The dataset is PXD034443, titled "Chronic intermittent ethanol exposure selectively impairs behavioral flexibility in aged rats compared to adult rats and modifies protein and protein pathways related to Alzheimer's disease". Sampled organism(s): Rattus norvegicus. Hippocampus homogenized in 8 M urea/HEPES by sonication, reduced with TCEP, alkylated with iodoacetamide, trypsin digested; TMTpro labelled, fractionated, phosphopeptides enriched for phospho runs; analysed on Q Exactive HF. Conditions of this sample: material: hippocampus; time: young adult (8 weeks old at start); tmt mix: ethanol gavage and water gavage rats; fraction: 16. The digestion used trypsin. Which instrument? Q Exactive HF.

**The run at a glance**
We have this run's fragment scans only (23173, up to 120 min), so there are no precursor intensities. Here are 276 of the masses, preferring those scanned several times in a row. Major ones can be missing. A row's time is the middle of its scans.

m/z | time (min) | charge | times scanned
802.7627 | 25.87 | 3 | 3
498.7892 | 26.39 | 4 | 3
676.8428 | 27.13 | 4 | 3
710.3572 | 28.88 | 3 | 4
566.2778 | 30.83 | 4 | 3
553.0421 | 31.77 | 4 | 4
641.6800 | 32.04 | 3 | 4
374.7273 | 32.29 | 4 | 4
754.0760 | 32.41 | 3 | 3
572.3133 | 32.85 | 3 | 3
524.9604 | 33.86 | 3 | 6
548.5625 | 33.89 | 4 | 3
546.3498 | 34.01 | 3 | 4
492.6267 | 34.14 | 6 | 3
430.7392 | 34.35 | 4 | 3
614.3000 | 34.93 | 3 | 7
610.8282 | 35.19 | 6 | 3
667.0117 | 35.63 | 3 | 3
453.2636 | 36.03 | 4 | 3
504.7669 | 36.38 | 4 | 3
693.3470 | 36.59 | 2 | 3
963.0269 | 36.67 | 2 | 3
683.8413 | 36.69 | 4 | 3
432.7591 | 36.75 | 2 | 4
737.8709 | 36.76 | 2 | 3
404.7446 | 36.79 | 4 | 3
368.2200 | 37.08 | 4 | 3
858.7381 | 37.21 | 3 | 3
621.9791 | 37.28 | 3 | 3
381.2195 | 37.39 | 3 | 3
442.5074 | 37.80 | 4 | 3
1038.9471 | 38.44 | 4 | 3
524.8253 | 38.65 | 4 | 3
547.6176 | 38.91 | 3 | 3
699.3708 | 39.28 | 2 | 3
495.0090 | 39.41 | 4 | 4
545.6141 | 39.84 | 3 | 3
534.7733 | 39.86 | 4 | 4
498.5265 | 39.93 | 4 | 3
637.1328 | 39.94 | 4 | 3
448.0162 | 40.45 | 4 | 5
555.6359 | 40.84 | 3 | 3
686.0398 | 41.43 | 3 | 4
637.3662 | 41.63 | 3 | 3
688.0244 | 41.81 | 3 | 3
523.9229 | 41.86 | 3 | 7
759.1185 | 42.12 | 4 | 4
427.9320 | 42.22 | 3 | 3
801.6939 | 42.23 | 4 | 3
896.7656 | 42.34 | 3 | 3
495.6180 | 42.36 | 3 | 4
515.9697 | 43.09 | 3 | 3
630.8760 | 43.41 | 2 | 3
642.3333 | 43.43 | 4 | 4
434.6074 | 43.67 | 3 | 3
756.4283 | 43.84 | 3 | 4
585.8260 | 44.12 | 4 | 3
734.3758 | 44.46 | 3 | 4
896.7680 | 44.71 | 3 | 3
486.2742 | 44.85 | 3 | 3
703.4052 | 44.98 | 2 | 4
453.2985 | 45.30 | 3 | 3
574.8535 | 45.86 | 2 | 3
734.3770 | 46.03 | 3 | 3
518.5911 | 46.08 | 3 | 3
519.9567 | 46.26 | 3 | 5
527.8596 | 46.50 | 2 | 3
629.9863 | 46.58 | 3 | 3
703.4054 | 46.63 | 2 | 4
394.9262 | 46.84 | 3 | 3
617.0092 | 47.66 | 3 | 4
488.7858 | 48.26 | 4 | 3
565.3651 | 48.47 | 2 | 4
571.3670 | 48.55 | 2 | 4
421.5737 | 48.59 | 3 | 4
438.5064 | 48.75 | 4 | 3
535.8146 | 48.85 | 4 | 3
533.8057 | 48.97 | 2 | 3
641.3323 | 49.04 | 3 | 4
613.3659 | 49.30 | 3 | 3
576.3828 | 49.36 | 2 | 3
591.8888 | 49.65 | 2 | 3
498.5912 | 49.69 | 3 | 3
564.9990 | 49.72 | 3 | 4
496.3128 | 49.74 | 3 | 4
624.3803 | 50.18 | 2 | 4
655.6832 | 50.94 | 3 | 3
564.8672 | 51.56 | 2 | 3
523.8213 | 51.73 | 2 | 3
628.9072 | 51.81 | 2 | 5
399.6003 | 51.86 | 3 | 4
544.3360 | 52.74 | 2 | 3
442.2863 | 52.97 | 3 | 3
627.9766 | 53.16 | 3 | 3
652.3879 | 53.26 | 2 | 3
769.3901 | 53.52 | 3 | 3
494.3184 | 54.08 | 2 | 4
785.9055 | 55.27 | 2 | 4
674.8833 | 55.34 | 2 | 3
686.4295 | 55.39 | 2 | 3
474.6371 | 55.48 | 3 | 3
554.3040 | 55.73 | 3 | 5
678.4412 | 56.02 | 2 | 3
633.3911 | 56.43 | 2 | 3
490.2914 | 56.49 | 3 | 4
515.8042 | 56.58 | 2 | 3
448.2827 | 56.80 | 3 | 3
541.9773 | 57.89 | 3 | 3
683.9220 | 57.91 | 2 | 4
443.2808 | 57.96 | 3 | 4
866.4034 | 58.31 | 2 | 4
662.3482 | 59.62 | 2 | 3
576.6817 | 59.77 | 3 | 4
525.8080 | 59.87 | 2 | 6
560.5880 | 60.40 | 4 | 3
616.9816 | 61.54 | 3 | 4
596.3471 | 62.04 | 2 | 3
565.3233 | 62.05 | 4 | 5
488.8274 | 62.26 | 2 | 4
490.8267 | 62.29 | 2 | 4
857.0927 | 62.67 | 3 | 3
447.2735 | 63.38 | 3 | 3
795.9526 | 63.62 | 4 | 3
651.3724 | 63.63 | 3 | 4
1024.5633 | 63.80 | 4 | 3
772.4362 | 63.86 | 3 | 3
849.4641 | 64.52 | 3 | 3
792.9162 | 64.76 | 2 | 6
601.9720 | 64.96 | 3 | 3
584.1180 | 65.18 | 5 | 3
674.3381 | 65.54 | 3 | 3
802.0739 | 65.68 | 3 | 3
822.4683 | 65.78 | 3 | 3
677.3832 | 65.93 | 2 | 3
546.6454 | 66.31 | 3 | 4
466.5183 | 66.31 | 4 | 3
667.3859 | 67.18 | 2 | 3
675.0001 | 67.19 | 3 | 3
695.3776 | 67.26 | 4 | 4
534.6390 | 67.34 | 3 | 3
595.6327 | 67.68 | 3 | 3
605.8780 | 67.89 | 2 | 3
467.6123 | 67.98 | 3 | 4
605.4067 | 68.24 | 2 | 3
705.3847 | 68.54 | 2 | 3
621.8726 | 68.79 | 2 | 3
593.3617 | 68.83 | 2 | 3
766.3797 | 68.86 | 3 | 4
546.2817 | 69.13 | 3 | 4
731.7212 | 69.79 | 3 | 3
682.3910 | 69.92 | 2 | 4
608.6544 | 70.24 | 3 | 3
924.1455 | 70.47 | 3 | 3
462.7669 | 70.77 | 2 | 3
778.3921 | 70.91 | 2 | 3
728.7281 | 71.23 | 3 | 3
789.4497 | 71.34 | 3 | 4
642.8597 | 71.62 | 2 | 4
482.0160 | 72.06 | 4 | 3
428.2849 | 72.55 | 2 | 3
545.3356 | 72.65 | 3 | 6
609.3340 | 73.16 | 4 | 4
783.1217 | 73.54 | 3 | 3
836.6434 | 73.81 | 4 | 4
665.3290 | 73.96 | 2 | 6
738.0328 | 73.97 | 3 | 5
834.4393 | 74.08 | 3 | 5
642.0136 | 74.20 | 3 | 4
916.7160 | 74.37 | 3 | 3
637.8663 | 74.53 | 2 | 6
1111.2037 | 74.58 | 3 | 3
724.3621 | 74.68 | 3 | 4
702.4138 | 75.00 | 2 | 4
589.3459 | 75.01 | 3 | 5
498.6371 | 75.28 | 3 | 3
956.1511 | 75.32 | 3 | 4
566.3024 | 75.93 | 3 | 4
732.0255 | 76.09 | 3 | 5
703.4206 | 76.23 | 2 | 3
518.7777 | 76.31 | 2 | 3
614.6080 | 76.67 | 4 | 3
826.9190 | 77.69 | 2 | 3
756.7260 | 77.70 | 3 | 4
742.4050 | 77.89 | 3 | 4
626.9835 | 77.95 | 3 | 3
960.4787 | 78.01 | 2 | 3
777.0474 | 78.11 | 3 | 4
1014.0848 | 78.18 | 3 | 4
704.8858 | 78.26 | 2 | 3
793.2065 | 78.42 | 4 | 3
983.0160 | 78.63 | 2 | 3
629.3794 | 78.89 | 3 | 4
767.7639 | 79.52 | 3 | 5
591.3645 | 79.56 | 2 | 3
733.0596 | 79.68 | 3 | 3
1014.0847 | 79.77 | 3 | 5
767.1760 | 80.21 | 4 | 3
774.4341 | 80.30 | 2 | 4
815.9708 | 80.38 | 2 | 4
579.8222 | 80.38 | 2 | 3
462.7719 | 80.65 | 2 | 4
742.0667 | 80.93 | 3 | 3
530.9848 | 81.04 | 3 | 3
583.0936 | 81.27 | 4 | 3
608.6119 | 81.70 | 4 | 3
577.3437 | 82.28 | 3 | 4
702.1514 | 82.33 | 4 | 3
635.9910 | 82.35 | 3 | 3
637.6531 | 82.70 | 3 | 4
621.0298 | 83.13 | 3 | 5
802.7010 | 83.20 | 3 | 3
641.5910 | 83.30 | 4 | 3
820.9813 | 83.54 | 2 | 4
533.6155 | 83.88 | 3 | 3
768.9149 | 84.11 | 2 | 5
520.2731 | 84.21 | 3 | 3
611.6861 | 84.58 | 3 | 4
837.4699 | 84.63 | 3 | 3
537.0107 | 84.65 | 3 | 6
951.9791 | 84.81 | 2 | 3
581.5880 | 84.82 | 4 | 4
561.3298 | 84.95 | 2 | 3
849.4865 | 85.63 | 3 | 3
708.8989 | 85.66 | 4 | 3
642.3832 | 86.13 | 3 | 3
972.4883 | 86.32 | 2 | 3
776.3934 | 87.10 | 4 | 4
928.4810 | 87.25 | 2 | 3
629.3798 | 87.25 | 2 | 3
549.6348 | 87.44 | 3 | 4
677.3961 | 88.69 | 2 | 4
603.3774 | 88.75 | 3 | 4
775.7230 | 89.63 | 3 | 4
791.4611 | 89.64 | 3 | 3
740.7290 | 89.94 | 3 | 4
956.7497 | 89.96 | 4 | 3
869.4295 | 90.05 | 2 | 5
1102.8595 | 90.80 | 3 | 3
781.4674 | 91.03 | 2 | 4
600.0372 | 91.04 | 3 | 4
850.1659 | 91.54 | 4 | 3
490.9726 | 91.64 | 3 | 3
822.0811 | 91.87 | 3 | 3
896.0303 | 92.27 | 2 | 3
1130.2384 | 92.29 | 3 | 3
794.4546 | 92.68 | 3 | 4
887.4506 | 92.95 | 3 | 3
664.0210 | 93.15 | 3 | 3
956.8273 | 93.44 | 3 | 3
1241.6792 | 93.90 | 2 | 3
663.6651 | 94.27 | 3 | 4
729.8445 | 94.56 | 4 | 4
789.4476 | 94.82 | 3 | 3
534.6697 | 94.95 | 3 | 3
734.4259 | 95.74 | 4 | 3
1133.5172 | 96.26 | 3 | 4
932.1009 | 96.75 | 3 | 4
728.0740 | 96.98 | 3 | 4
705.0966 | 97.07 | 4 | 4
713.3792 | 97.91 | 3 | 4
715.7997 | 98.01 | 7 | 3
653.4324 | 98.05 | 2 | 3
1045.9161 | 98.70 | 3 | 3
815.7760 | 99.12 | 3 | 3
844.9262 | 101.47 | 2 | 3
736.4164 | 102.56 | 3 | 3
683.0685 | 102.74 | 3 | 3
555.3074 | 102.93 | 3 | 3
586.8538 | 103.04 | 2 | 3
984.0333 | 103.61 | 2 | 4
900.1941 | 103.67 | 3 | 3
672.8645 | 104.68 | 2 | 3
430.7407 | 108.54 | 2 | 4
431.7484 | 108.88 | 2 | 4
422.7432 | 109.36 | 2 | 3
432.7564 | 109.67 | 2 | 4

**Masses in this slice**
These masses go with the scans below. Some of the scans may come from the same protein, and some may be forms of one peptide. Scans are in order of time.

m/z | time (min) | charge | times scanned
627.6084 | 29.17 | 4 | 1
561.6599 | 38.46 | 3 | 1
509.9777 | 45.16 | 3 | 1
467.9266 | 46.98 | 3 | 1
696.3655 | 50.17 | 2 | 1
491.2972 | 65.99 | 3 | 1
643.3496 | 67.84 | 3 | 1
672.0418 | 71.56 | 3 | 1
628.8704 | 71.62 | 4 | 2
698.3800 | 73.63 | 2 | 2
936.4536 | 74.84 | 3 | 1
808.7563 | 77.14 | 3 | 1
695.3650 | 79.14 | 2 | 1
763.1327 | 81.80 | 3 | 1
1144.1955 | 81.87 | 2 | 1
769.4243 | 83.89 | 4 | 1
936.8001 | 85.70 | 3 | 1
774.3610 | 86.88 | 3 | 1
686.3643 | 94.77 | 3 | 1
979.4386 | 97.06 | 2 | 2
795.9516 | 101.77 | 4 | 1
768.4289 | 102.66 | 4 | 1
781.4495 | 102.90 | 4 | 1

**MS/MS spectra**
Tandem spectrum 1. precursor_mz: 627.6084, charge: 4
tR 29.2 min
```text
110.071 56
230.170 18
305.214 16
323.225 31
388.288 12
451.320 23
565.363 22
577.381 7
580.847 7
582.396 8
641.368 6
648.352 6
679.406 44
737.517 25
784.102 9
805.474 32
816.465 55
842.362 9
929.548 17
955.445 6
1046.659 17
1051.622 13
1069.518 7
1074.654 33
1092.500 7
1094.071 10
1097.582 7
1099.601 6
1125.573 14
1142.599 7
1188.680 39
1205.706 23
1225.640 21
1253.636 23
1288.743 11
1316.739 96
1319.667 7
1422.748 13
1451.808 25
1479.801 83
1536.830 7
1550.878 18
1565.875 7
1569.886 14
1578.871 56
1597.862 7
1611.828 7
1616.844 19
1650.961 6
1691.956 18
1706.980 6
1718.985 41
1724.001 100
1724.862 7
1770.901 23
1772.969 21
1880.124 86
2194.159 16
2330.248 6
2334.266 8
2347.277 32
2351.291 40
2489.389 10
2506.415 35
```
Peak identities: {"y1 +K[TMTpro]": 451.32, "y2 +N": 565.36, "y3 +N": 679.41, "y4 +H": 816.47, "y5 +I": 929.55, "y12": 1770.90, "b1 +[TMTpro]-K[TMTpro]": 737.52, "b4 +PGC[Carbamidomethyl]": 1051.62, "b5 +H": 1188.68, "b6 +Q": 1316.74, "b7 +Y": 1479.80, "b8 +V": 1578.87, "b9 +I": 1691.96, "b11+++ +HN": 648.35, "a6": 1288.74, "a7": 1451.81, "a8": 1550.88, "H immonium": 110.07, "cleaved tag": 305.21}
Peptide: [TMTpro]-K[TMTpro]PGC[Carbamidomethyl]HQYVIHNNK[TMTpro]
Probability correct: 99%
Alternatives: n/a

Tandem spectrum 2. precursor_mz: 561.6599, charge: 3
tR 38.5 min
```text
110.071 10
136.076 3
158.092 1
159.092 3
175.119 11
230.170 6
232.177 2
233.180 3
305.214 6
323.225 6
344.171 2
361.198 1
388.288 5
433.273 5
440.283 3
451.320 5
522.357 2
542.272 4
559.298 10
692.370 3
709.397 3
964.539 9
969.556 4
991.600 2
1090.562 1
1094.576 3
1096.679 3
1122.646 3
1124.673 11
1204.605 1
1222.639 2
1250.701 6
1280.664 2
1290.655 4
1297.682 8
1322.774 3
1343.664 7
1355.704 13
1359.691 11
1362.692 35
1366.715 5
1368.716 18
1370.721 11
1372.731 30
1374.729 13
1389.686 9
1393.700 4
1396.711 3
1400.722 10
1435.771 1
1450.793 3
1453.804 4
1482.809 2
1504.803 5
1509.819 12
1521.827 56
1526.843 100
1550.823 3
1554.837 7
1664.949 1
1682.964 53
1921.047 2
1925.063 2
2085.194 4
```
Peak identities: {"y1 +R": 175.12, "y2 +W": 361.20, "y4 +PT": 559.30, "y5 +K[TMTpro]": 991.60, "y6 +M": 1122.65, "y7 +Q": 1250.70, "b1 +[TMTpro]-Q": 433.27, "b3 +QM": 692.37, "b4 +K[TMTpro]": 1124.67, "b6 +PT": 1322.77, "y1-NH3": 158.09, "y2-NH3": 344.17, "y4-NH3": 542.27, "a4": 1096.68, "precursor": 1682.96, "W immonium": 159.09, "cleaved tag": 305.21}
Peptide: [TMTpro]-QQMK[TMTpro]PTWR
Probability correct: 90%
Alternatives: n/a

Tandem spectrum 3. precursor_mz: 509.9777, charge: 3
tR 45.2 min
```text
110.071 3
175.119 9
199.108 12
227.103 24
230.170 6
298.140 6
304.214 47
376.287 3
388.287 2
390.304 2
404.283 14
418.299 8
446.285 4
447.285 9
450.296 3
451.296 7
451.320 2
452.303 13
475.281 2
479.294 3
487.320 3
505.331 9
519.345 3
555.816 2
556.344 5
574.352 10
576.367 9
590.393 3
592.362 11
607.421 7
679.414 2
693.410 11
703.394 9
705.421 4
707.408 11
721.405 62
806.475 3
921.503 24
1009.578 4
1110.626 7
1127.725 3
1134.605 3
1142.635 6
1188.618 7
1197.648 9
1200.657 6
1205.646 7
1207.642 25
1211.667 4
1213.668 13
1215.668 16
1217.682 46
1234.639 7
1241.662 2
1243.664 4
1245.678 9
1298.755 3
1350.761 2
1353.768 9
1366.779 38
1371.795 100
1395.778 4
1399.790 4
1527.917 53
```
Peak identities: no ion series assigned
Peptide: none found

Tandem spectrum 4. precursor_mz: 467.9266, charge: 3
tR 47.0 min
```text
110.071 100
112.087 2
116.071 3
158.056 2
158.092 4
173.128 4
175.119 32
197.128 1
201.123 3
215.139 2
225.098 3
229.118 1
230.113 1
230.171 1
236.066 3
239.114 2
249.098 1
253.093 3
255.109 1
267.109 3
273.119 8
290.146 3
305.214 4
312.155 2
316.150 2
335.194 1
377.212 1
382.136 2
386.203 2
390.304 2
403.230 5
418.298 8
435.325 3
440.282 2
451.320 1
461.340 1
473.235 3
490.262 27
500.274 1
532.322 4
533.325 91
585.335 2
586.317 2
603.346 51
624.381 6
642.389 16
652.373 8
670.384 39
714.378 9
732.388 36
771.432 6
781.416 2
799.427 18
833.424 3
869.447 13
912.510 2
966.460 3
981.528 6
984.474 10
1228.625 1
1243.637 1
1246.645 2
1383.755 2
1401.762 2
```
Peak identities: {"y1 +R": 175.12, "y2 +D": 290.15, "y3 +L": 403.23, "y4 +S": 490.26, "y5 +L": 603.35, "y6 +E": 732.39, "y7 +H": 869.45, "y8 +D": 984.47, "b1 +[TMTpro]-L": 418.30, "b2 +D": 533.33, "b3 +H": 670.38, "b4 +E": 799.43, "b5 +L": 912.51, "b6++ +S": 500.27, "y1-NH3": 158.09, "y2-NH3": 273.12, "y3-NH3": 386.20, "y4-NH3": 473.24, "y5-H2O": 585.34, "y5-NH3": 586.32, "y6-H2O": 714.38, "y8-H2O": 966.46, "b3-H2O": 652.37, "b4-H2O": 781.42, "b6-H2O": 981.53, "a1": 390.30, "a3": 642.39, "a4": 771.43, "precursor": 1401.76, "int(LS-CO)": 173.13, "int(LS)": 201.12, "int(DH-CO)": 225.10, "int(LD)": 229.12, "int(HE-CO)": 239.11, "int(HE-H2O)": 249.10, "int(DH)": 253.09, "int(HE)": 267.11, "int(SLD)": 316.15, "int(DHE)": 382.14, "H immonium": 110.07, "R-NH3 immonium": 112.09, "cleaved tag": 305.21}
Peptide: [TMTpro]-LDHELSLDR
Probability correct: 99%
Alternatives: n/a

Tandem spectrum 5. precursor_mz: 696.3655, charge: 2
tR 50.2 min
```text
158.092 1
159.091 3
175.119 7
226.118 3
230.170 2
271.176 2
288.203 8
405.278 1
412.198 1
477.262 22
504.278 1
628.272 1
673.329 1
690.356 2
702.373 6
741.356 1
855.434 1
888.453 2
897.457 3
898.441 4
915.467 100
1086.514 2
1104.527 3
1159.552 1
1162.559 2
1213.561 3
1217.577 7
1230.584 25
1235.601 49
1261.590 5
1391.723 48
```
Peak identities: {"y1 +R": 175.12, "y2 +L": 288.20, "y4 +SE": 504.28, "y5 +W": 690.36, "y7 +PQ": 915.47, "b2 +[TMTpro]-GD": 477.26, "b4 +PQ": 702.37, "b5 +W": 888.45, "b7 +SE": 1104.53, "y1-NH3": 158.09, "y2-NH3": 271.18, "y5-NH3": 673.33, "y7-H2O": 897.46, "y7-NH3": 898.44, "b7-H2O": 1086.51, "precursor": 1391.72, "int(PQ)": 226.12, "int(PQW)": 412.20, "int(PQWSE)": 628.27, "int(PQWSEL)": 741.36, "W immonium": 159.09}
Peptide: [TMTpro]-GDPQWSELR
Probability correct: 99%
Alternatives: n/a

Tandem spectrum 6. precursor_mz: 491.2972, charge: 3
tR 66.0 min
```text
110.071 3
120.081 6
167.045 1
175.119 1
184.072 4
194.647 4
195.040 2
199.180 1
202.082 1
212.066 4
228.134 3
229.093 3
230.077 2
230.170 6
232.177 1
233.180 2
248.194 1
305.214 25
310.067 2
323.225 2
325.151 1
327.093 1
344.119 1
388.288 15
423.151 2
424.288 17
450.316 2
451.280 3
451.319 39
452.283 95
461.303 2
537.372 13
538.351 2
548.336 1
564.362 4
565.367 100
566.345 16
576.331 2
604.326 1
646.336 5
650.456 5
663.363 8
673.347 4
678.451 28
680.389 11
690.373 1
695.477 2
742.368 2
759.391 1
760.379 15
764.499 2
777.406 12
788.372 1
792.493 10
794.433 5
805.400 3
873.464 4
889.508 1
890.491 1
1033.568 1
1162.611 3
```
Peak identities: {"y1 +K[TMTpro]": 451.32, "y2 +D": 566.35, "y3 +N": 680.39, "y4 +N": 794.43, "b1 +[TMTpro]-F": 452.28, "b2 +L": 565.37, "b3 +L": 678.45, "b4 +N": 792.49, "y2-H2O": 548.34, "y3-NH3": 663.36, "y4-NH3": 777.41, "y5-NH3": 890.49, "b5-NH3": 889.51, "a1": 424.29, "a2": 537.37, "a3": 650.46, "a4": 764.50, "int(ND-CO)": 202.08, "int(LN)": 228.13, "int(NN)": 229.09, "int(ND)": 230.08, "int(NND)": 344.12, "F immonium": 120.08, "cleaved tag": 305.21}
Peptide: [TMTpro]-FLLNNDK[TMTpro]
Probability correct: 99%
Alternatives: n/a

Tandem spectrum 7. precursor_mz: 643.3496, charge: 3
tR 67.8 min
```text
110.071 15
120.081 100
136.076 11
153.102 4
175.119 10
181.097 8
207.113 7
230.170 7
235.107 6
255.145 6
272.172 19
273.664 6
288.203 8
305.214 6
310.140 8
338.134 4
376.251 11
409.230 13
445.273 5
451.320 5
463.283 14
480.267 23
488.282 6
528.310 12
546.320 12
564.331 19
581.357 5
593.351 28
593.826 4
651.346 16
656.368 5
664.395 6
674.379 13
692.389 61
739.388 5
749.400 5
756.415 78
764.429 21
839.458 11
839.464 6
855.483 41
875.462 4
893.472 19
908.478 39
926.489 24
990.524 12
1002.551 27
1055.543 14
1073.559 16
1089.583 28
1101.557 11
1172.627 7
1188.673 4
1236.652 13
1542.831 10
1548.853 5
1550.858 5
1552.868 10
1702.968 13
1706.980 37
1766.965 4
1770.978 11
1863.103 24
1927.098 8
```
Peak identities: {"y1 +R": 175.12, "y2 +P": 272.17, "y3 +H": 409.23, "y4 +A": 480.27, "y5 +L": 593.35, "y6 +Y": 756.42, "y7 +V": 855.48, "y8 +F": 1002.55, "y9 +S": 1089.58, "y10 +F": 1236.65, "b1 +[TMTpro]-A": 376.25, "b2 +S": 463.28, "b3 +T": 564.33, "b4 +Q": 692.39, "b5 +F": 839.46, "b6 +S": 926.49, "b7 +F": 1073.56, "b8 +V": 1172.63, "y2-NH3": 255.15, "y6-NH3": 739.39, "b2-H2O": 445.27, "b3-H2O": 546.32, "b4-H2O": 674.38, "b6-H2O": 908.48, "b7-H2O": 1055.54, "a4": 664.40, "int(FS-CO)": 207.11, "int(FS)": 235.11, "H immonium": 110.07, "F immonium": 120.08, "Y immonium": 136.08, "cleaved tag": 305.21}
Peptide: [TMTpro]-ASTQFSFVYLAHPR
Probability correct: 99%
Alternatives: n/a

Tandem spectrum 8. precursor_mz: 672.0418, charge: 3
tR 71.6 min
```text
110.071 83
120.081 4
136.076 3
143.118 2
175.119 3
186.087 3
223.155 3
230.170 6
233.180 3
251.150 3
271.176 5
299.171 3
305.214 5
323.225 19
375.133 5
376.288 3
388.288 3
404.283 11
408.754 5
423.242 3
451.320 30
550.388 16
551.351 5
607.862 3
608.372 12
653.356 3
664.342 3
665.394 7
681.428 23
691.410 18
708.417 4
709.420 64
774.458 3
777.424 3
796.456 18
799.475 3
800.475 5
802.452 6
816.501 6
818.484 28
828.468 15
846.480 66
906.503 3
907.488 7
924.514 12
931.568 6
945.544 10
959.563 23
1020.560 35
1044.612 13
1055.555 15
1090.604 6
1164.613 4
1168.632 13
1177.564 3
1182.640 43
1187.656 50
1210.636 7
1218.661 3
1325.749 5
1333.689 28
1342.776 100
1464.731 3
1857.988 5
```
Peak identities: {"y1 +K[TMTpro]": 451.32, "y2 +V": 550.39, "y3 +M": 681.43, "y4 +D": 796.46, "y5 +Q": 924.51, "y6 +M": 1055.56, "y7 +L": 1168.63, "y8++ +H": 653.36, "b1 +[TMTpro]-V": 404.28, "b2 +F": 551.35, "b3 +G": 608.37, "b4 +T": 709.42, "b5 +H": 846.48, "b6 +L": 959.56, "b7 +M": 1090.60, "b8 +Q": 1218.66, "b9 +D": 1333.69, "b10 +M": 1464.73, "y5-H2O": 906.50, "y5-NH3": 907.49, "b4-H2O": 691.41, "b5-H2O": 828.47, "a1": 376.29, "a5": 818.48, "a6": 931.57, "int(HL-CO)": 223.16, "int(HL)": 251.15, "int(MQD)": 375.13, "H immonium": 110.07, "F immonium": 120.08, "cleaved tag": 305.21}
Peptide: [TMTpro]-VFGTHLMQDMVK[TMTpro]
Probability correct: 99%
Alternatives: n/a

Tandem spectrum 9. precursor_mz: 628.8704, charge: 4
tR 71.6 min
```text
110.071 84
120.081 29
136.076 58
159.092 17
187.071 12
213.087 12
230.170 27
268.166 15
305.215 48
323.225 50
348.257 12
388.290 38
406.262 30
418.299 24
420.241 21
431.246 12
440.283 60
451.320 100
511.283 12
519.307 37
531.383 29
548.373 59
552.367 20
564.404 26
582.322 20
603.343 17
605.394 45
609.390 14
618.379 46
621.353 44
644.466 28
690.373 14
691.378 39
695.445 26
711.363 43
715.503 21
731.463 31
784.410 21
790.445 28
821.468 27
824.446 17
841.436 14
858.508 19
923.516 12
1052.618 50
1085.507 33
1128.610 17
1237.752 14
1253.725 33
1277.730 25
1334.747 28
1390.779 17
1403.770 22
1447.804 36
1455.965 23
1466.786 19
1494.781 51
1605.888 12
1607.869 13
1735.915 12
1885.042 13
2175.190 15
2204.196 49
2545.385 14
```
Peak identities: no ion series assigned
Peptide: no peptide assigned

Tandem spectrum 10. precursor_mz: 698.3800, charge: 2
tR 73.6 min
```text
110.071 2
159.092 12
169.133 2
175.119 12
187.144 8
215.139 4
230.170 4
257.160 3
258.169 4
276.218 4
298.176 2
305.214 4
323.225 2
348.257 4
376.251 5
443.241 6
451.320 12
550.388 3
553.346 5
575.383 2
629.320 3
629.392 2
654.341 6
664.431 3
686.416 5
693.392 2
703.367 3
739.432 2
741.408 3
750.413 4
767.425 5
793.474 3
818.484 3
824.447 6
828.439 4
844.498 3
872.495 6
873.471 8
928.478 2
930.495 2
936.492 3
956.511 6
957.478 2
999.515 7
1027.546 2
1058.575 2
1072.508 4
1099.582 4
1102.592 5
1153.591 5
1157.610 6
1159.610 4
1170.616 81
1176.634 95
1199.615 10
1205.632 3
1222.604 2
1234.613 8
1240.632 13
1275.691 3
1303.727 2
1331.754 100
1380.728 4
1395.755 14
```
Peak identities: {"y1 +R": 175.12, "y5": 703.37, "y7 +GI": 873.47, "b1 +[TMTpro]-A": 376.25, "b4 +M[Oxidation]GI": 693.39, "b5 +G": 750.41, "b6 +W": 936.49, "y2-NH3": 257.16, "y3-NH3": 443.24, "y4-NH3": 629.32, "y8-CH4SO": 956.51, "b4-CH4SO": 629.39, "b5-CH4SO": 686.42, "b6-CH4SO": 872.50, "b7-CH4SO": 1058.58, "a1": 348.26, "precursor": 1395.76, "W immonium": 159.09, "cleaved tag": 305.21}
Peptide: [TMTpro]-AM[Oxidation]GIGWWVR
Probability correct: 90%
Alternatives: n/a

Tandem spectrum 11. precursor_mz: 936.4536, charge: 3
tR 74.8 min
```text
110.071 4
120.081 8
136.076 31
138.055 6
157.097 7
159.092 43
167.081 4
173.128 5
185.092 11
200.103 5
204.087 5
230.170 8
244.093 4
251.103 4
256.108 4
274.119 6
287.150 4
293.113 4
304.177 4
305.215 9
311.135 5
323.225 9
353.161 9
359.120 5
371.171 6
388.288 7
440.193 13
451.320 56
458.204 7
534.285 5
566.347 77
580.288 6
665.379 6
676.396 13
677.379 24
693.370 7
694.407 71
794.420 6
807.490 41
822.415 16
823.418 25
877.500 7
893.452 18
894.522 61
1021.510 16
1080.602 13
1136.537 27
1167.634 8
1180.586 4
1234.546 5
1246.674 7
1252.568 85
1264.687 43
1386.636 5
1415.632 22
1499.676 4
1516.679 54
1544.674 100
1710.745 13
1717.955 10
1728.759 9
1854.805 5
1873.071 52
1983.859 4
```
Peak identities: {"y1 +K[TMTpro]": 451.32, "y2 +D": 566.35, "y3 +Q": 694.41, "y4 +L": 807.49, "y5 +S": 894.52, "y6 +W": 1080.60, "y7 +S": 1167.63, "y8 +P": 1264.69, "b2 +FR": 304.18, "b4 +EF": 580.29, "b5 +L": 693.37, "b6 +E": 822.42, "b7 +A": 893.45, "b8 +Q": 1021.51, "b9 +D": 1136.54, "y3-H2O": 676.40, "y3-NH3": 677.38, "y5-NH3": 877.50, "y8-H2O": 1246.67, "b2-NH3": 287.15, "b10-NH3": 1234.55, "a5": 665.38, "a6": 794.42, "int(PS-CO)": 157.10, "int(PS-H2O)": 167.08, "int(PS)": 185.09, "int(AQ)": 200.10, "int(QD)": 244.09, "int(SW-H2O)": 256.11, "int(SW)": 274.12, "int(YE)": 293.11, "int(PSW-H2O)": 353.16, "int(QDD)": 359.12, "int(PSW)": 371.17, "int(PSWS)": 458.20, "F immonium": 120.08, "Y immonium": 136.08, "W immonium": 159.09, "cleaved tag": 305.22}
Peptide: FREFLEAQDDYEPSWSLQDK[TMTpro]
Probability correct: 99%
Alternatives: n/a

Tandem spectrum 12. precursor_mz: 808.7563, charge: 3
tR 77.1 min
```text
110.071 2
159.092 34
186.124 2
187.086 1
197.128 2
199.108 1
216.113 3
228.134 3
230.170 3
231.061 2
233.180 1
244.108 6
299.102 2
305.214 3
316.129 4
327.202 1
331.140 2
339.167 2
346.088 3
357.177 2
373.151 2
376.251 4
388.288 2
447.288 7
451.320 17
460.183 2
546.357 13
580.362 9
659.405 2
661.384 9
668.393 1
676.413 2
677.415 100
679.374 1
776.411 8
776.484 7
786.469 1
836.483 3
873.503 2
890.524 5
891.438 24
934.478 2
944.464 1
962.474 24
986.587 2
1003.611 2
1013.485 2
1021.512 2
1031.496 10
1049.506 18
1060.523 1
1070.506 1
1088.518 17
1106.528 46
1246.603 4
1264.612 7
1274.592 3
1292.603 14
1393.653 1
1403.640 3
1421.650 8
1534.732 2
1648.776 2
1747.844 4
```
Peak identities: {"y1 +K[TMTpro]": 451.32, "y2 +E": 580.36, "y3 +P": 677.42, "y4 +V": 776.48, "y5 +N": 890.52, "y6 +L": 1003.61, "b1 +[TMTpro]-A": 376.25, "b2 +A": 447.29, "b3 +V": 546.36, "b4 +D": 661.38, "b5 +D": 776.41, "b6 +D": 891.44, "b7 +A": 962.47, "b8 +S": 1049.51, "b9 +G": 1106.53, "b10 +W": 1292.60, "b11 +E": 1421.65, "b12 +L": 1534.73, "b13 +N": 1648.78, "b14 +V": 1747.84, "y3-H2O": 659.41, "y5-NH3": 873.50, "y6-NH3": 986.59, "y9-H2O++": 679.37, "b7-H2O": 944.46, "b8-H2O": 1031.50, "b9-H2O": 1088.52, "b10-H2O": 1274.59, "b11-H2O": 1403.64, "a7": 934.48, "a8": 1021.51, "a10": 1264.61, "a11": 1393.65, "int(VP)": 197.13, "int(GW-CO)": 216.11, "int(LN)": 228.13, "int(DD)": 231.06, "int(GW)": 244.11, "int(WE)": 316.13, "int(LNV)": 327.20, "int(SGW)": 331.14, "int(ELN-H2O)": 339.17, "int(DDD)": 346.09, "int(ELN)": 357.18, "int(GWE)": 373.15, "int(SGWE)": 460.18, "W immonium": 159.09, "cleaved tag": 305.21}
Peptide: [TMTpro]-AAVDDDASGWELNVPEK[TMTpro]
Probability correct: 99%
Alternatives: n/a

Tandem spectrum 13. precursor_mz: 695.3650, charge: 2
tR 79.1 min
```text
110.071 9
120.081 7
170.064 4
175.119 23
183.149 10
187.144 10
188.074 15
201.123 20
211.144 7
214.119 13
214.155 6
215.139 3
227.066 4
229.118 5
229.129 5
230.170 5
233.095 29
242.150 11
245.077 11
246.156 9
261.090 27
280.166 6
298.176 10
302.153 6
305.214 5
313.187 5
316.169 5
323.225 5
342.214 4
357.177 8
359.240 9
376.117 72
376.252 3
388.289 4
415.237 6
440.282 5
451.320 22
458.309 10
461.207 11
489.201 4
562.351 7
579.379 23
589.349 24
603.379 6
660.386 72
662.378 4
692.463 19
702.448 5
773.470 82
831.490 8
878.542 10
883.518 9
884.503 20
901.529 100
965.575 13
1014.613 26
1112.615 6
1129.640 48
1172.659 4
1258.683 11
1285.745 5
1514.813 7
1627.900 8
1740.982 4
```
Peak identities: {"y1 +R": 175.12, "y2 +A": 246.16, "y3 +I": 359.24, "y4 +V": 458.31, "y5 +M": 589.35, "y6 +A": 660.39, "y7 +L": 773.47, "y8 +Q": 901.53, "y9 +I": 1014.61, "y10 +D": 1129.64, "y11 +E": 1258.68, "b2 +ME": 261.09, "b3 +D": 376.12, "b4 +I": 489.20, "y2-NH3": 229.13, "y3-NH3": 342.21, "y8-NH3": 884.50, "y10-NH3": 1112.62, "a2": 233.10, "a4": 461.21, "int(DI-CO)": 201.12, "int(IQ-CO)": 214.16, "int(ED-H2O)": 227.07, "int(DI)": 229.12, "int(IQ)": 242.15, "int(ED)": 245.08, "int(AMV)": 302.15, "int(QLA)": 313.19, "int(LAM)": 316.17, "int(DIQ)": 357.18, "int(LAMV)": 415.24}
Peptide: MEDIQLAMVIAR
Probability correct: 99%
Alternatives: n/a

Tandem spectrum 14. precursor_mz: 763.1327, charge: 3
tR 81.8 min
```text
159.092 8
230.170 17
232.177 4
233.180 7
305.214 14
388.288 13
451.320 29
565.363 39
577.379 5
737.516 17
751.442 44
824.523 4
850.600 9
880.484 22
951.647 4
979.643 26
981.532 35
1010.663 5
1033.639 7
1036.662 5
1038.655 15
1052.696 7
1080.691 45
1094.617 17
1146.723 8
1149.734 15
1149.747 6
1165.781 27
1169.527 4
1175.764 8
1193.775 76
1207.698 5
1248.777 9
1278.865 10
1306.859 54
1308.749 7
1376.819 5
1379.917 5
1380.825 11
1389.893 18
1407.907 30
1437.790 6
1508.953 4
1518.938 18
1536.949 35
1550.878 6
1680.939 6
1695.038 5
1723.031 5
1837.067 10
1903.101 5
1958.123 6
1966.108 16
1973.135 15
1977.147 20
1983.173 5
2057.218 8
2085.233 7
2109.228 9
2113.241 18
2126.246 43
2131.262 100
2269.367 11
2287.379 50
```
Peak identities: {"y1 +K[TMTpro]": 451.32, "y2 +N": 565.36, "y3 +W": 751.44, "y4 +E": 880.48, "y5 +T": 981.53, "y6 +L": 1094.62, "y7 +L": 1207.70, "y8 +T": 1308.75, "y9 +E": 1437.79, "y10 +I": 1550.88, "b1 +[TMTpro]-K[TMTpro]": 737.52, "b2 +I": 850.60, "b3 +E": 979.64, "b4 +T": 1080.69, "b5 +L": 1193.78, "b6 +L": 1306.86, "b7 +T": 1407.91, "b8 +E": 1536.95, "b9 +W": 1723.03, "b10 +N": 1837.07, "b5-H2O": 1175.76, "b7-H2O": 1389.89, "b8-H2O": 1518.94, "a3": 951.65, "a4": 1052.70, "a5": 1165.78, "a6": 1278.87, "a7": 1379.92, "a8": 1508.95, "a9": 1695.04, "precursor": 2287.38, "W immonium": 159.09, "cleaved tag": 305.21}
Peptide: [TMTpro]-K[TMTpro]IETLLTEWNK[TMTpro]
Probability correct: 99%
Alternatives: n/a

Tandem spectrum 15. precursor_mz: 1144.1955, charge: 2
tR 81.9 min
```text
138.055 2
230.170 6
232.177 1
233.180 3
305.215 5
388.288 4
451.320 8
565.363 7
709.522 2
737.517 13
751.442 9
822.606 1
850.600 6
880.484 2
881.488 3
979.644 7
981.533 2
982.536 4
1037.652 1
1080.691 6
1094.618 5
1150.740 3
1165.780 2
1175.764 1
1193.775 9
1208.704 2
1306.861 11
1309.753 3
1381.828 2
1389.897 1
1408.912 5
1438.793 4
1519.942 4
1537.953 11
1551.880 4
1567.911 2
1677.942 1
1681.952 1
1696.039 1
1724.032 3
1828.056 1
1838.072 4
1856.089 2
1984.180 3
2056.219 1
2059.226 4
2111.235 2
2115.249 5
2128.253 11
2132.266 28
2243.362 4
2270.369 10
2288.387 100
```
Same neutral mass as scan 14, in a different charge state and at about the same time. Shared peaks include scan 14's b5, b6, y1, y2, y3, y4, y5 and y6.
Peak identities: {"y1 +K[TMTpro]": 451.32, "y2 +N": 565.36, "y3 +W": 751.44, "y4 +E": 880.48, "y5 +T": 981.53, "y6 +L": 1094.62, "b1 +[TMTpro]-K[TMTpro]": 737.52, "b2 +I": 850.60, "b3 +E": 979.64, "b4 +T": 1080.69, "b5 +L": 1193.78, "b6 +L": 1306.86, "b5-H2O": 1175.76, "b7-H2O": 1389.90, "a1": 709.52, "a2": 822.61, "a5": 1165.78, "cleaved tag": 305.22}
Peptide: [TMTpro]-K[TMTpro]IETLLTEWNK[TMTpro]
Probability correct: 99%
Alternatives: n/a

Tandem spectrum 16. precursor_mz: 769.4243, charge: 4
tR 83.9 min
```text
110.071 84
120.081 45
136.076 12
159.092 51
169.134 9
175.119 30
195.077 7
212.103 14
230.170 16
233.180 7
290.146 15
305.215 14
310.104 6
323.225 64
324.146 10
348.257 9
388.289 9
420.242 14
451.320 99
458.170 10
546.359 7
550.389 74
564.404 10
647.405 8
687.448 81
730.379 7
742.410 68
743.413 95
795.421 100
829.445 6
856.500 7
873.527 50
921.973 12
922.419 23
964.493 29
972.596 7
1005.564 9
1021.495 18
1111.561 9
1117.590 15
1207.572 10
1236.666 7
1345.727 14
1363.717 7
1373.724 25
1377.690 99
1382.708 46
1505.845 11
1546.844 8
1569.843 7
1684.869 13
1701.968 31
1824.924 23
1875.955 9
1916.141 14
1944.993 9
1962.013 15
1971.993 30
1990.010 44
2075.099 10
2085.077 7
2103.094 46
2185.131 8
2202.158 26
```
Peak identities: {"y1 +K[TMTpro]": 451.32, "y2 +V": 550.39, "y3 +H": 687.45, "y4 +W": 873.53, "y5 +V": 972.60, "y10": 1505.85, "y12 +PV": 1701.97, "b8": 1236.67, "b9 +H": 1373.72, "b11 +PV": 1569.84, "b12 +D": 1684.87, "b14++ +GT": 921.97, "b15 +F": 1990.01, "b16 +L": 2103.09, "b17 +V": 2202.16, "y4-NH3": 856.50, "b14-H2O": 1824.92, "b15-H2O": 1971.99, "b16-H2O": 2085.08, "b17-NH3": 2185.13, "a9": 1345.73, "a15": 1962.01, "a16": 2075.10, "int(WH)": 324.15, "H immonium": 110.07, "F immonium": 120.08, "W immonium": 159.09, "cleaved tag": 305.22}
Peptide: [TMTpro]-NPDMLFTIHPVDGTFLVWHVK[TMTpro]
Probability correct: 99%
Alternatives: n/a
Another precursor seems to contribute: [TMTpro]-DLFDPIIEDR/2 at m/z 768.91, with y1 175.12, y2 290.15, y6 742.41, b4 795.42, b6 1005.56, y9 1117.59

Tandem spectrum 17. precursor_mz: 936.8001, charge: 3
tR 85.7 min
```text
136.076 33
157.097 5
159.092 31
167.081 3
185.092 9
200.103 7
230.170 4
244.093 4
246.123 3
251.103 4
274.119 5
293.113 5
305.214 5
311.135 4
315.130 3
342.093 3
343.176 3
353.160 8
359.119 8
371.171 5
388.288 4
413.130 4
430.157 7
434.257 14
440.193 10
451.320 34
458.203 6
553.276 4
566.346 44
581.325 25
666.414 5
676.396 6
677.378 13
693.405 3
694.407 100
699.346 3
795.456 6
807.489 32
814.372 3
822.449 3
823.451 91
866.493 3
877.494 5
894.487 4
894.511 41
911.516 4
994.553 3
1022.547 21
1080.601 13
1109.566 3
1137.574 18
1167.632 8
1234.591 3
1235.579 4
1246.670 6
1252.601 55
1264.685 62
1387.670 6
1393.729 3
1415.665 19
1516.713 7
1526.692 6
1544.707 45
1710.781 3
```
Compared with scan 11, this peptide measures about 1.04 Da heavier. The peaks in common include scan 11's y1, y2, y4, y6, y7 and y8. Shifted by that mass: that scan's b4 to 581.33 (b2 here), b5 to 694.41 (b3 here), b6 to 823.45 (b4 here), b7 to 894.49 (b5 here), b8 to 1022.55 (b6 here).
Peak identities: {"y1 +K[TMTpro]": 451.32, "y2 +D": 566.35, "y4 +LQ": 807.49, "y6 +WS": 1080.60, "y7 +S": 1167.63, "y8 +P": 1264.69, "y9 +E": 1393.73, "b1 +[TMTpro]-E": 434.26, "b2 +F": 581.33, "b3 +L": 694.41, "b4 +E": 823.45, "b5 +A": 894.49, "b6 +Q": 1022.55, "b7 +D": 1137.57, "b8 +D": 1252.60, "b9 +Y": 1415.67, "b10 +E": 1544.71, "y3-NH3": 677.38, "y5-NH3": 877.49, "y8-H2O": 1246.67, "b3-H2O": 676.40, "b8-H2O": 1234.59, "b8-NH3": 1235.58, "b10-H2O": 1526.69, "b12-H2O": 1710.78, "a3": 666.41, "a4": 795.46, "a5": 866.49, "a6": 994.55, "a9": 1387.67, "a10": 1516.71, "int(PS-CO)": 157.10, "int(PS-H2O)": 167.08, "int(PS)": 185.09, "int(AQ)": 200.10, "int(QD)": 244.09, "int(SW-CO)": 246.12, "int(SW)": 274.12, "int(YE)": 293.11, "int(AQD)": 315.13, "int(PSW-H2O)": 353.16, "int(QDD)": 359.12, "int(PSW)": 371.17, "int(AQDD)": 430.16, "int(PSWS)": 458.20, "int(PSWSLQ)": 699.35, "Y immonium": 136.08, "W immonium": 159.09, "cleaved tag": 305.21}
Peptide: [TMTpro]-EFLEAQDDYEPSWSLQDK[TMTpro]
Probability correct: 99%
Alternatives: n/a

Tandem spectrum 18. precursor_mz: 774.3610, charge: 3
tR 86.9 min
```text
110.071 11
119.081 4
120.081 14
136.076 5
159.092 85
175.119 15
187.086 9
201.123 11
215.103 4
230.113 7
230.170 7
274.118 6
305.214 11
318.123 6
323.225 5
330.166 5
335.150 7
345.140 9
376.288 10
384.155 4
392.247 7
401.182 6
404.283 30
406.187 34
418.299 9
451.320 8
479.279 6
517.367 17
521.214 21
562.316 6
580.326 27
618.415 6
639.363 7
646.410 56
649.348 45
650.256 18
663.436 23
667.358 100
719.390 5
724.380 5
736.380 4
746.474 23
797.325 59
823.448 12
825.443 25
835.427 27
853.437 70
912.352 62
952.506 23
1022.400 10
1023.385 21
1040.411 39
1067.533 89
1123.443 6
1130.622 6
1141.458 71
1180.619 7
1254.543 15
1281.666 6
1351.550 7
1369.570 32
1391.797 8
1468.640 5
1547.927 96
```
Peak identities: {"y1 +R": 175.12, "y2 +C[Carbamidomethyl]": 335.15, "y3 +A": 406.19, "y4 +D": 521.21, "y5 +E": 650.26, "y6 +F": 797.33, "y7 +D": 912.35, "y8 +Q": 1040.41, "y9 +T": 1141.46, "y10 +I": 1254.54, "y11 +D": 1369.57, "y12 +V": 1468.64, "b1 +[TMTpro]-S": 392.25, "b2 +S": 479.28, "b3 +T": 580.33, "b4 +S": 667.36, "b5 +W": 853.44, "b6 +V": 952.51, "b7 +D": 1067.53, "b8 +I": 1180.62, "b9 +T": 1281.67, "y2-NH3": 318.12, "y8-H2O": 1022.40, "y8-NH3": 1023.39, "y9-H2O": 1123.44, "y11-H2O": 1351.55, "b3-H2O": 562.32, "b4-H2O": 649.35, "b5-H2O": 835.43, "a4": 639.36, "a5": 825.44, "int(VD)": 215.10, "int(TQ)": 230.11, "int(SW)": 274.12, "int(DIT)": 330.17, "int(TQD)": 345.14, "int(WVD)": 401.18, "F immonium": 120.08, "W immonium": 159.09, "cleaved tag": 305.21}
Peptide: [TMTpro]-SSTSWVDITQDFEDAC[Carbamidomethyl]R
Probability correct: 99%
Alternatives: n/a

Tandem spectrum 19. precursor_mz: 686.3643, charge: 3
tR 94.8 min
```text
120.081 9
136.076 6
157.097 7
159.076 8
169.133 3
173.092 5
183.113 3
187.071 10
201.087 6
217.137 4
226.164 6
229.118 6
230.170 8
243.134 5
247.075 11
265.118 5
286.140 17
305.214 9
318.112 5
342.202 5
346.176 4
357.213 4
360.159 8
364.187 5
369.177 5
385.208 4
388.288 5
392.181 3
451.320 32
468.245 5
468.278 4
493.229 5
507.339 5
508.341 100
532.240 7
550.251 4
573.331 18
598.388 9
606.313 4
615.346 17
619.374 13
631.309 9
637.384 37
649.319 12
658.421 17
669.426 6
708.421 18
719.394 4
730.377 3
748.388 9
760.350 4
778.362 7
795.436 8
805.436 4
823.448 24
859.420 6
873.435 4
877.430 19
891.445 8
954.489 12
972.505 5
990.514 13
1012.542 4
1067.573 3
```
Peak identities: {"y1 +K[TMTpro]": 451.32, "y1++": 226.16, "y2 +G": 508.34, "y3 +E": 637.38, "y4 +A": 708.42, "y5 +D": 823.45, "y6 +M": 954.49, "y7 +L": 1067.57, "b2 +VG": 157.10, "b3 +E": 286.14, "b4 +V": 385.21, "b6 +TY": 649.32, "b7 +V": 748.39, "b8 +E": 877.43, "b9 +L": 990.51, "y3-H2O": 619.37, "y5-H2O": 805.44, "b5-H2O": 468.25, "b6-H2O": 631.31, "b7-H2O": 730.38, "b8-H2O": 859.42, "b9-H2O": 972.51, "a4": 357.21, "int(GE-CO)": 159.08, "int(AE-CO)": 173.09, "int(GE)": 187.07, "int(AE)": 201.09, "int(EV)": 229.12, "int(EL)": 243.13, "int(MD)": 247.08, "int(TY)": 265.12, "int(MDA)": 318.11, "int(VEL)": 342.20, "int(VTY-H2O)": 346.18, "int(LMD)": 360.16, "int(VTY)": 364.19, "int(YVE)": 392.18, "int(EVTY)": 493.23, "Y immonium": 136.08, "cleaved tag": 305.21}
Peptide: VGEVTYVELLMDAEGK[TMTpro]
Probability correct: 99%
Alternatives: n/a

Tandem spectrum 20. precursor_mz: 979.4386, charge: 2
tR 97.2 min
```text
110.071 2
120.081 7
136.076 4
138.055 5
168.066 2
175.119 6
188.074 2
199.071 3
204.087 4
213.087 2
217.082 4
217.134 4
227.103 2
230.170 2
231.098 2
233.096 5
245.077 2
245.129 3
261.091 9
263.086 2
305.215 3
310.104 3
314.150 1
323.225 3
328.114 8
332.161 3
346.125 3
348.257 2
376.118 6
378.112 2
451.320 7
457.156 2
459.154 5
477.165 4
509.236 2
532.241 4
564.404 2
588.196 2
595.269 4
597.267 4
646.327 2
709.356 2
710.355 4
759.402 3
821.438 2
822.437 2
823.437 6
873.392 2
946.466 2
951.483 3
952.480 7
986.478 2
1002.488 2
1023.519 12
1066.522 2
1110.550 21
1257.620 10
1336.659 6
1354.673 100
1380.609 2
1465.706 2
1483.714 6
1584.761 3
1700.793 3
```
Peak identities: no ion series assigned
Peptide: unidentified

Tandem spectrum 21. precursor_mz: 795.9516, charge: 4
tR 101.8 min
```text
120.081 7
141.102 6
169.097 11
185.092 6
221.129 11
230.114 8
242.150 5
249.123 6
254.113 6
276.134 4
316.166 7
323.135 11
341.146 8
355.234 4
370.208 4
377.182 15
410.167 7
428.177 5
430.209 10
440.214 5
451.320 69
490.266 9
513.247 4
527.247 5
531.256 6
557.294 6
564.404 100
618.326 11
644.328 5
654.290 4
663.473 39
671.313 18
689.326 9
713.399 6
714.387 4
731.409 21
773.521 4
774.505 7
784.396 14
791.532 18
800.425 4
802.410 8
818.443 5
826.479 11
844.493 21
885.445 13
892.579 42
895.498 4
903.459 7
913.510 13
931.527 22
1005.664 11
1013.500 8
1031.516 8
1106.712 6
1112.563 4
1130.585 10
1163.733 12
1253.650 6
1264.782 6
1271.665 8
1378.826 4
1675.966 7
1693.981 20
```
Peak identities: {"y1 +K[TMTpro]": 451.32, "y2 +I": 564.40, "y3 +V": 663.47, "y4 +Q": 791.53, "y5 +T": 892.58, "y6 +I": 1005.66, "y7 +T": 1106.71, "y8 +G": 1163.73, "y9 +T": 1264.78, "y10 +N": 1378.83, "y13 +PAF": 1693.98, "b2 +TF": 249.12, "b3 +Q": 377.18, "b4 +L": 490.27, "b5 +Q": 618.33, "b6 +L": 731.41, "b7 +L": 844.49, "b8 +S": 931.53, "y4-H2O": 773.52, "y4-NH3": 774.51, "y13-H2O": 1675.97, "b6-H2O": 713.40, "b6-NH3": 714.39, "b7-H2O": 826.48, "b8-H2O": 913.51, "b12-H2O": 1271.67, "a2": 221.13, "int(PA-CO)": 141.10, "int(PA)": 169.10, "int(SP)": 185.09, "int(TQ)": 230.11, "int(QL)": 242.15, "int(FQ)": 276.13, "int(PAF)": 316.17, "int(LQL)": 355.23, "int(QLQ)": 370.21, "int(PAFN)": 430.21, "int(PAFNT)": 531.26, "int(PSSSVV)": 557.29, "F immonium": 120.08}
Peptide: TFQLQLLSPSSSVVPAFNTGTITQVIK[TMTpro]
Probability correct: 99%
Alternatives: n/a

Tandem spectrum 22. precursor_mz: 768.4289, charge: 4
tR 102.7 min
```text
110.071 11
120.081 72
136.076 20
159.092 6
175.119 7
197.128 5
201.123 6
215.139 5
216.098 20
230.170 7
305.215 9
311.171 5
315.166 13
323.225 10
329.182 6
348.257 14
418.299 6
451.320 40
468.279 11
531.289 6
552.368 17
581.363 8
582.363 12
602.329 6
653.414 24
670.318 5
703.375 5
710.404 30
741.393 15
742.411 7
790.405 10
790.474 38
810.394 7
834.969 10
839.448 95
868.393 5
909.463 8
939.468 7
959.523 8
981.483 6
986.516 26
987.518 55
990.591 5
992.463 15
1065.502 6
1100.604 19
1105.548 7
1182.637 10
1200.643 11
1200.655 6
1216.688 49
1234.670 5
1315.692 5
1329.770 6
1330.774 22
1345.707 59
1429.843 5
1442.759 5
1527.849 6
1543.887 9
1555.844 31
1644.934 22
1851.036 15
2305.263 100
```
Peak identities: {"y1 +K[TMTpro]": 451.32, "y2 +T": 552.37, "y3 +T": 653.41, "y4 +H": 790.47, "y6 +TV": 990.59, "y8 +PE": 1216.69, "y9 +L": 1329.77, "b1 +[TMTpro]-Y": 468.28, "b2 +L": 581.36, "b3 +E": 710.40, "b4 +E": 839.45, "b5 +F": 986.52, "b7 +IT": 1200.64, "b7-H2O": 1182.64, "int(IT-H2O)": 197.13, "int(TV)": 201.12, "int(IT)": 215.14, "int(TN)": 216.10, "int(ITN-H2O)": 311.17, "int(TNV)": 315.17, "int(ITN)": 329.18, "H immonium": 110.07, "F immonium": 120.08, "Y immonium": 136.08, "cleaved tag": 305.22}
Peptide: [TMTpro]-YLEEFITNITNVLPETVHTTK[TMTpro]
Probability correct: 99%
Alternatives: n/a

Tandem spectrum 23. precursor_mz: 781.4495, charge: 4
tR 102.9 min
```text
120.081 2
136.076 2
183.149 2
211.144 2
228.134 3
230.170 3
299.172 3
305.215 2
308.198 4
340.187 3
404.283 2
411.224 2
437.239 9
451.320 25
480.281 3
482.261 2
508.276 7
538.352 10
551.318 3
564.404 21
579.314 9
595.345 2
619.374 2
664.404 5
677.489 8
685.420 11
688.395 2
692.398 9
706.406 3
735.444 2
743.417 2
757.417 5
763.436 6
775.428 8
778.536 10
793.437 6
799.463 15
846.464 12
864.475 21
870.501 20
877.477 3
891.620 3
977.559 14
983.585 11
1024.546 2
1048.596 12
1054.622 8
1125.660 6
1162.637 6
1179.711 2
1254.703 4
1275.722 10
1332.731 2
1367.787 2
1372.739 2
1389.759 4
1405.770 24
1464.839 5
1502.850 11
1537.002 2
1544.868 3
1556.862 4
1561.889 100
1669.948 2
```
Peak identities: {"y1 +K[TMTpro]": 451.32, "y2 +L": 564.40, "y3 +L": 677.49, "y4 +T": 778.54, "y5 +L": 891.62, "y8 +GC[Carbamidomethyl]A": 1179.71, "b1 +[TMTpro]-V": 404.28, "b3 +NT": 619.37, "b4 +S": 706.41, "b5 +S": 793.44, "b6 +A": 864.48, "b7 +L": 977.56, "b8 +A": 1048.60, "b9 +N": 1162.64, "b10 +I": 1275.72, "b11 +N": 1389.76, "b12 +L": 1502.85, "b4-H2O": 688.40, "b5-H2O": 775.43, "b6-H2O": 846.46, "b11-NH3": 1372.74, "b13-NH3": 1556.86, "b14-NH3": 1669.95, "precursor++": 1561.89, "int(LAN)": 299.17, "cleaved tag": 305.22}
Peptide: [TMTpro]-VNTSSALANINLALEQGC[Carbamidomethyl]ALTLLK[TMTpro]
Probability correct: 99%
Alternatives: n/a

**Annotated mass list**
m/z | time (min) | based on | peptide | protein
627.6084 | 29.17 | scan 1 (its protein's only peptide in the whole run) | [TMTpro]-K[TMTpro]PGC[Carbamidomethyl]HQYVIHNNK[TMTpro] | Insr (rests on one peptide)
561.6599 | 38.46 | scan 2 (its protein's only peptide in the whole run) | [TMTpro]-QQMK[TMTpro]PTWR | Pm20d2 (rests on one peptide)
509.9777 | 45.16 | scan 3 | unlabelled | -
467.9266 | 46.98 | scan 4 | [TMTpro]-LDHELSLDR | Dmxl2
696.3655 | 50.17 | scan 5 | [TMTpro]-GDPQWSELR | Dmxl2
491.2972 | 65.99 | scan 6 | [TMTpro]-FLLNNDK[TMTpro] | Ap1g1
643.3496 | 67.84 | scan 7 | [TMTpro]-ASTQFSFVYLAHPR | Dmxl2
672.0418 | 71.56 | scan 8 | [TMTpro]-VFGTHLMQDMVK[TMTpro] | Naa35
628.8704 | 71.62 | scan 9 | unlabelled | -
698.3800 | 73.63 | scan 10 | [TMTpro]-AM[Oxidation]GIGWWVR | Dmxl2
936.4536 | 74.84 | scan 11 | FREFLEAQDDYEPSWSLQDK[TMTpro] | Arfgap1
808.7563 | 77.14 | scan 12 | [TMTpro]-AAVDDDASGWELNVPEK[TMTpro] | Naa35
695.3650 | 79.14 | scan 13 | MEDIQLAMVIAR | Dmxl2
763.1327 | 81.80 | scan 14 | [TMTpro]-K[TMTpro]IETLLTEWNK[TMTpro] | Dmxl2
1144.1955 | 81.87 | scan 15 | [TMTpro]-K[TMTpro]IETLLTEWNK[TMTpro] | Dmxl2
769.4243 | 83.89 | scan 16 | [TMTpro]-NPDMLFTIHPVDGTFLVWHVK[TMTpro] | Dmxl2
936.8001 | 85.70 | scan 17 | [TMTpro]-EFLEAQDDYEPSWSLQDK[TMTpro] | Arfgap1
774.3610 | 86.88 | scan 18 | [TMTpro]-SSTSWVDITQDFEDAC[Carbamidomethyl]R | Naa35
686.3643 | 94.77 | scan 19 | VGEVTYVELLMDAEGK[TMTpro] | Hnrnpm
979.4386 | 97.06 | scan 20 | unlabelled | -
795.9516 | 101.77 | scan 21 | TFQLQLLSPSSSVVPAFNTGTITQVIK[TMTpro] | Ap1g1
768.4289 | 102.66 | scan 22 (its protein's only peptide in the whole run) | [TMTpro]-YLEEFITNITNVLPETVHTTK[TMTpro] | Exoc6b (rests on one peptide)
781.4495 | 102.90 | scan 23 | [TMTpro]-VNTSSALANINLALEQGC[Carbamidomethyl]ALTLLK[TMTpro] | Iqgap1

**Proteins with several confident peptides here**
- Scans 4, 5, 7, 10, 13, 14, 15 and 16: 7 peptides of Dmx-like 2 (Dmxl2, A0A8I5ZMW1). These scans cover residues 220-233, 446-454, 494-525, 1624-1641 and 1746-1757 of its 3035 residues.
- Scans 6 and 21: 2 peptides of AP-1 complex subunit gamma (Ap1g1, A0A8I5Y697). These scans cover residues 344-350 and 785-811 of its 850 residues.
- Scans 8, 12 and 18: 3 peptides of N-alpha-acetyltransferase 35, NatC auxiliary subunit (Naa35, Q6DKG0). These scans cover residues 5-21, 25-41 and 382-393 of its 725 residues.
- Scans 11 and 17: 2 peptides of ADP-ribosylation factor GTPase-activating protein 1 (Arfgap1, Q62848). These scans cover residues 83-102 of its 415 residues.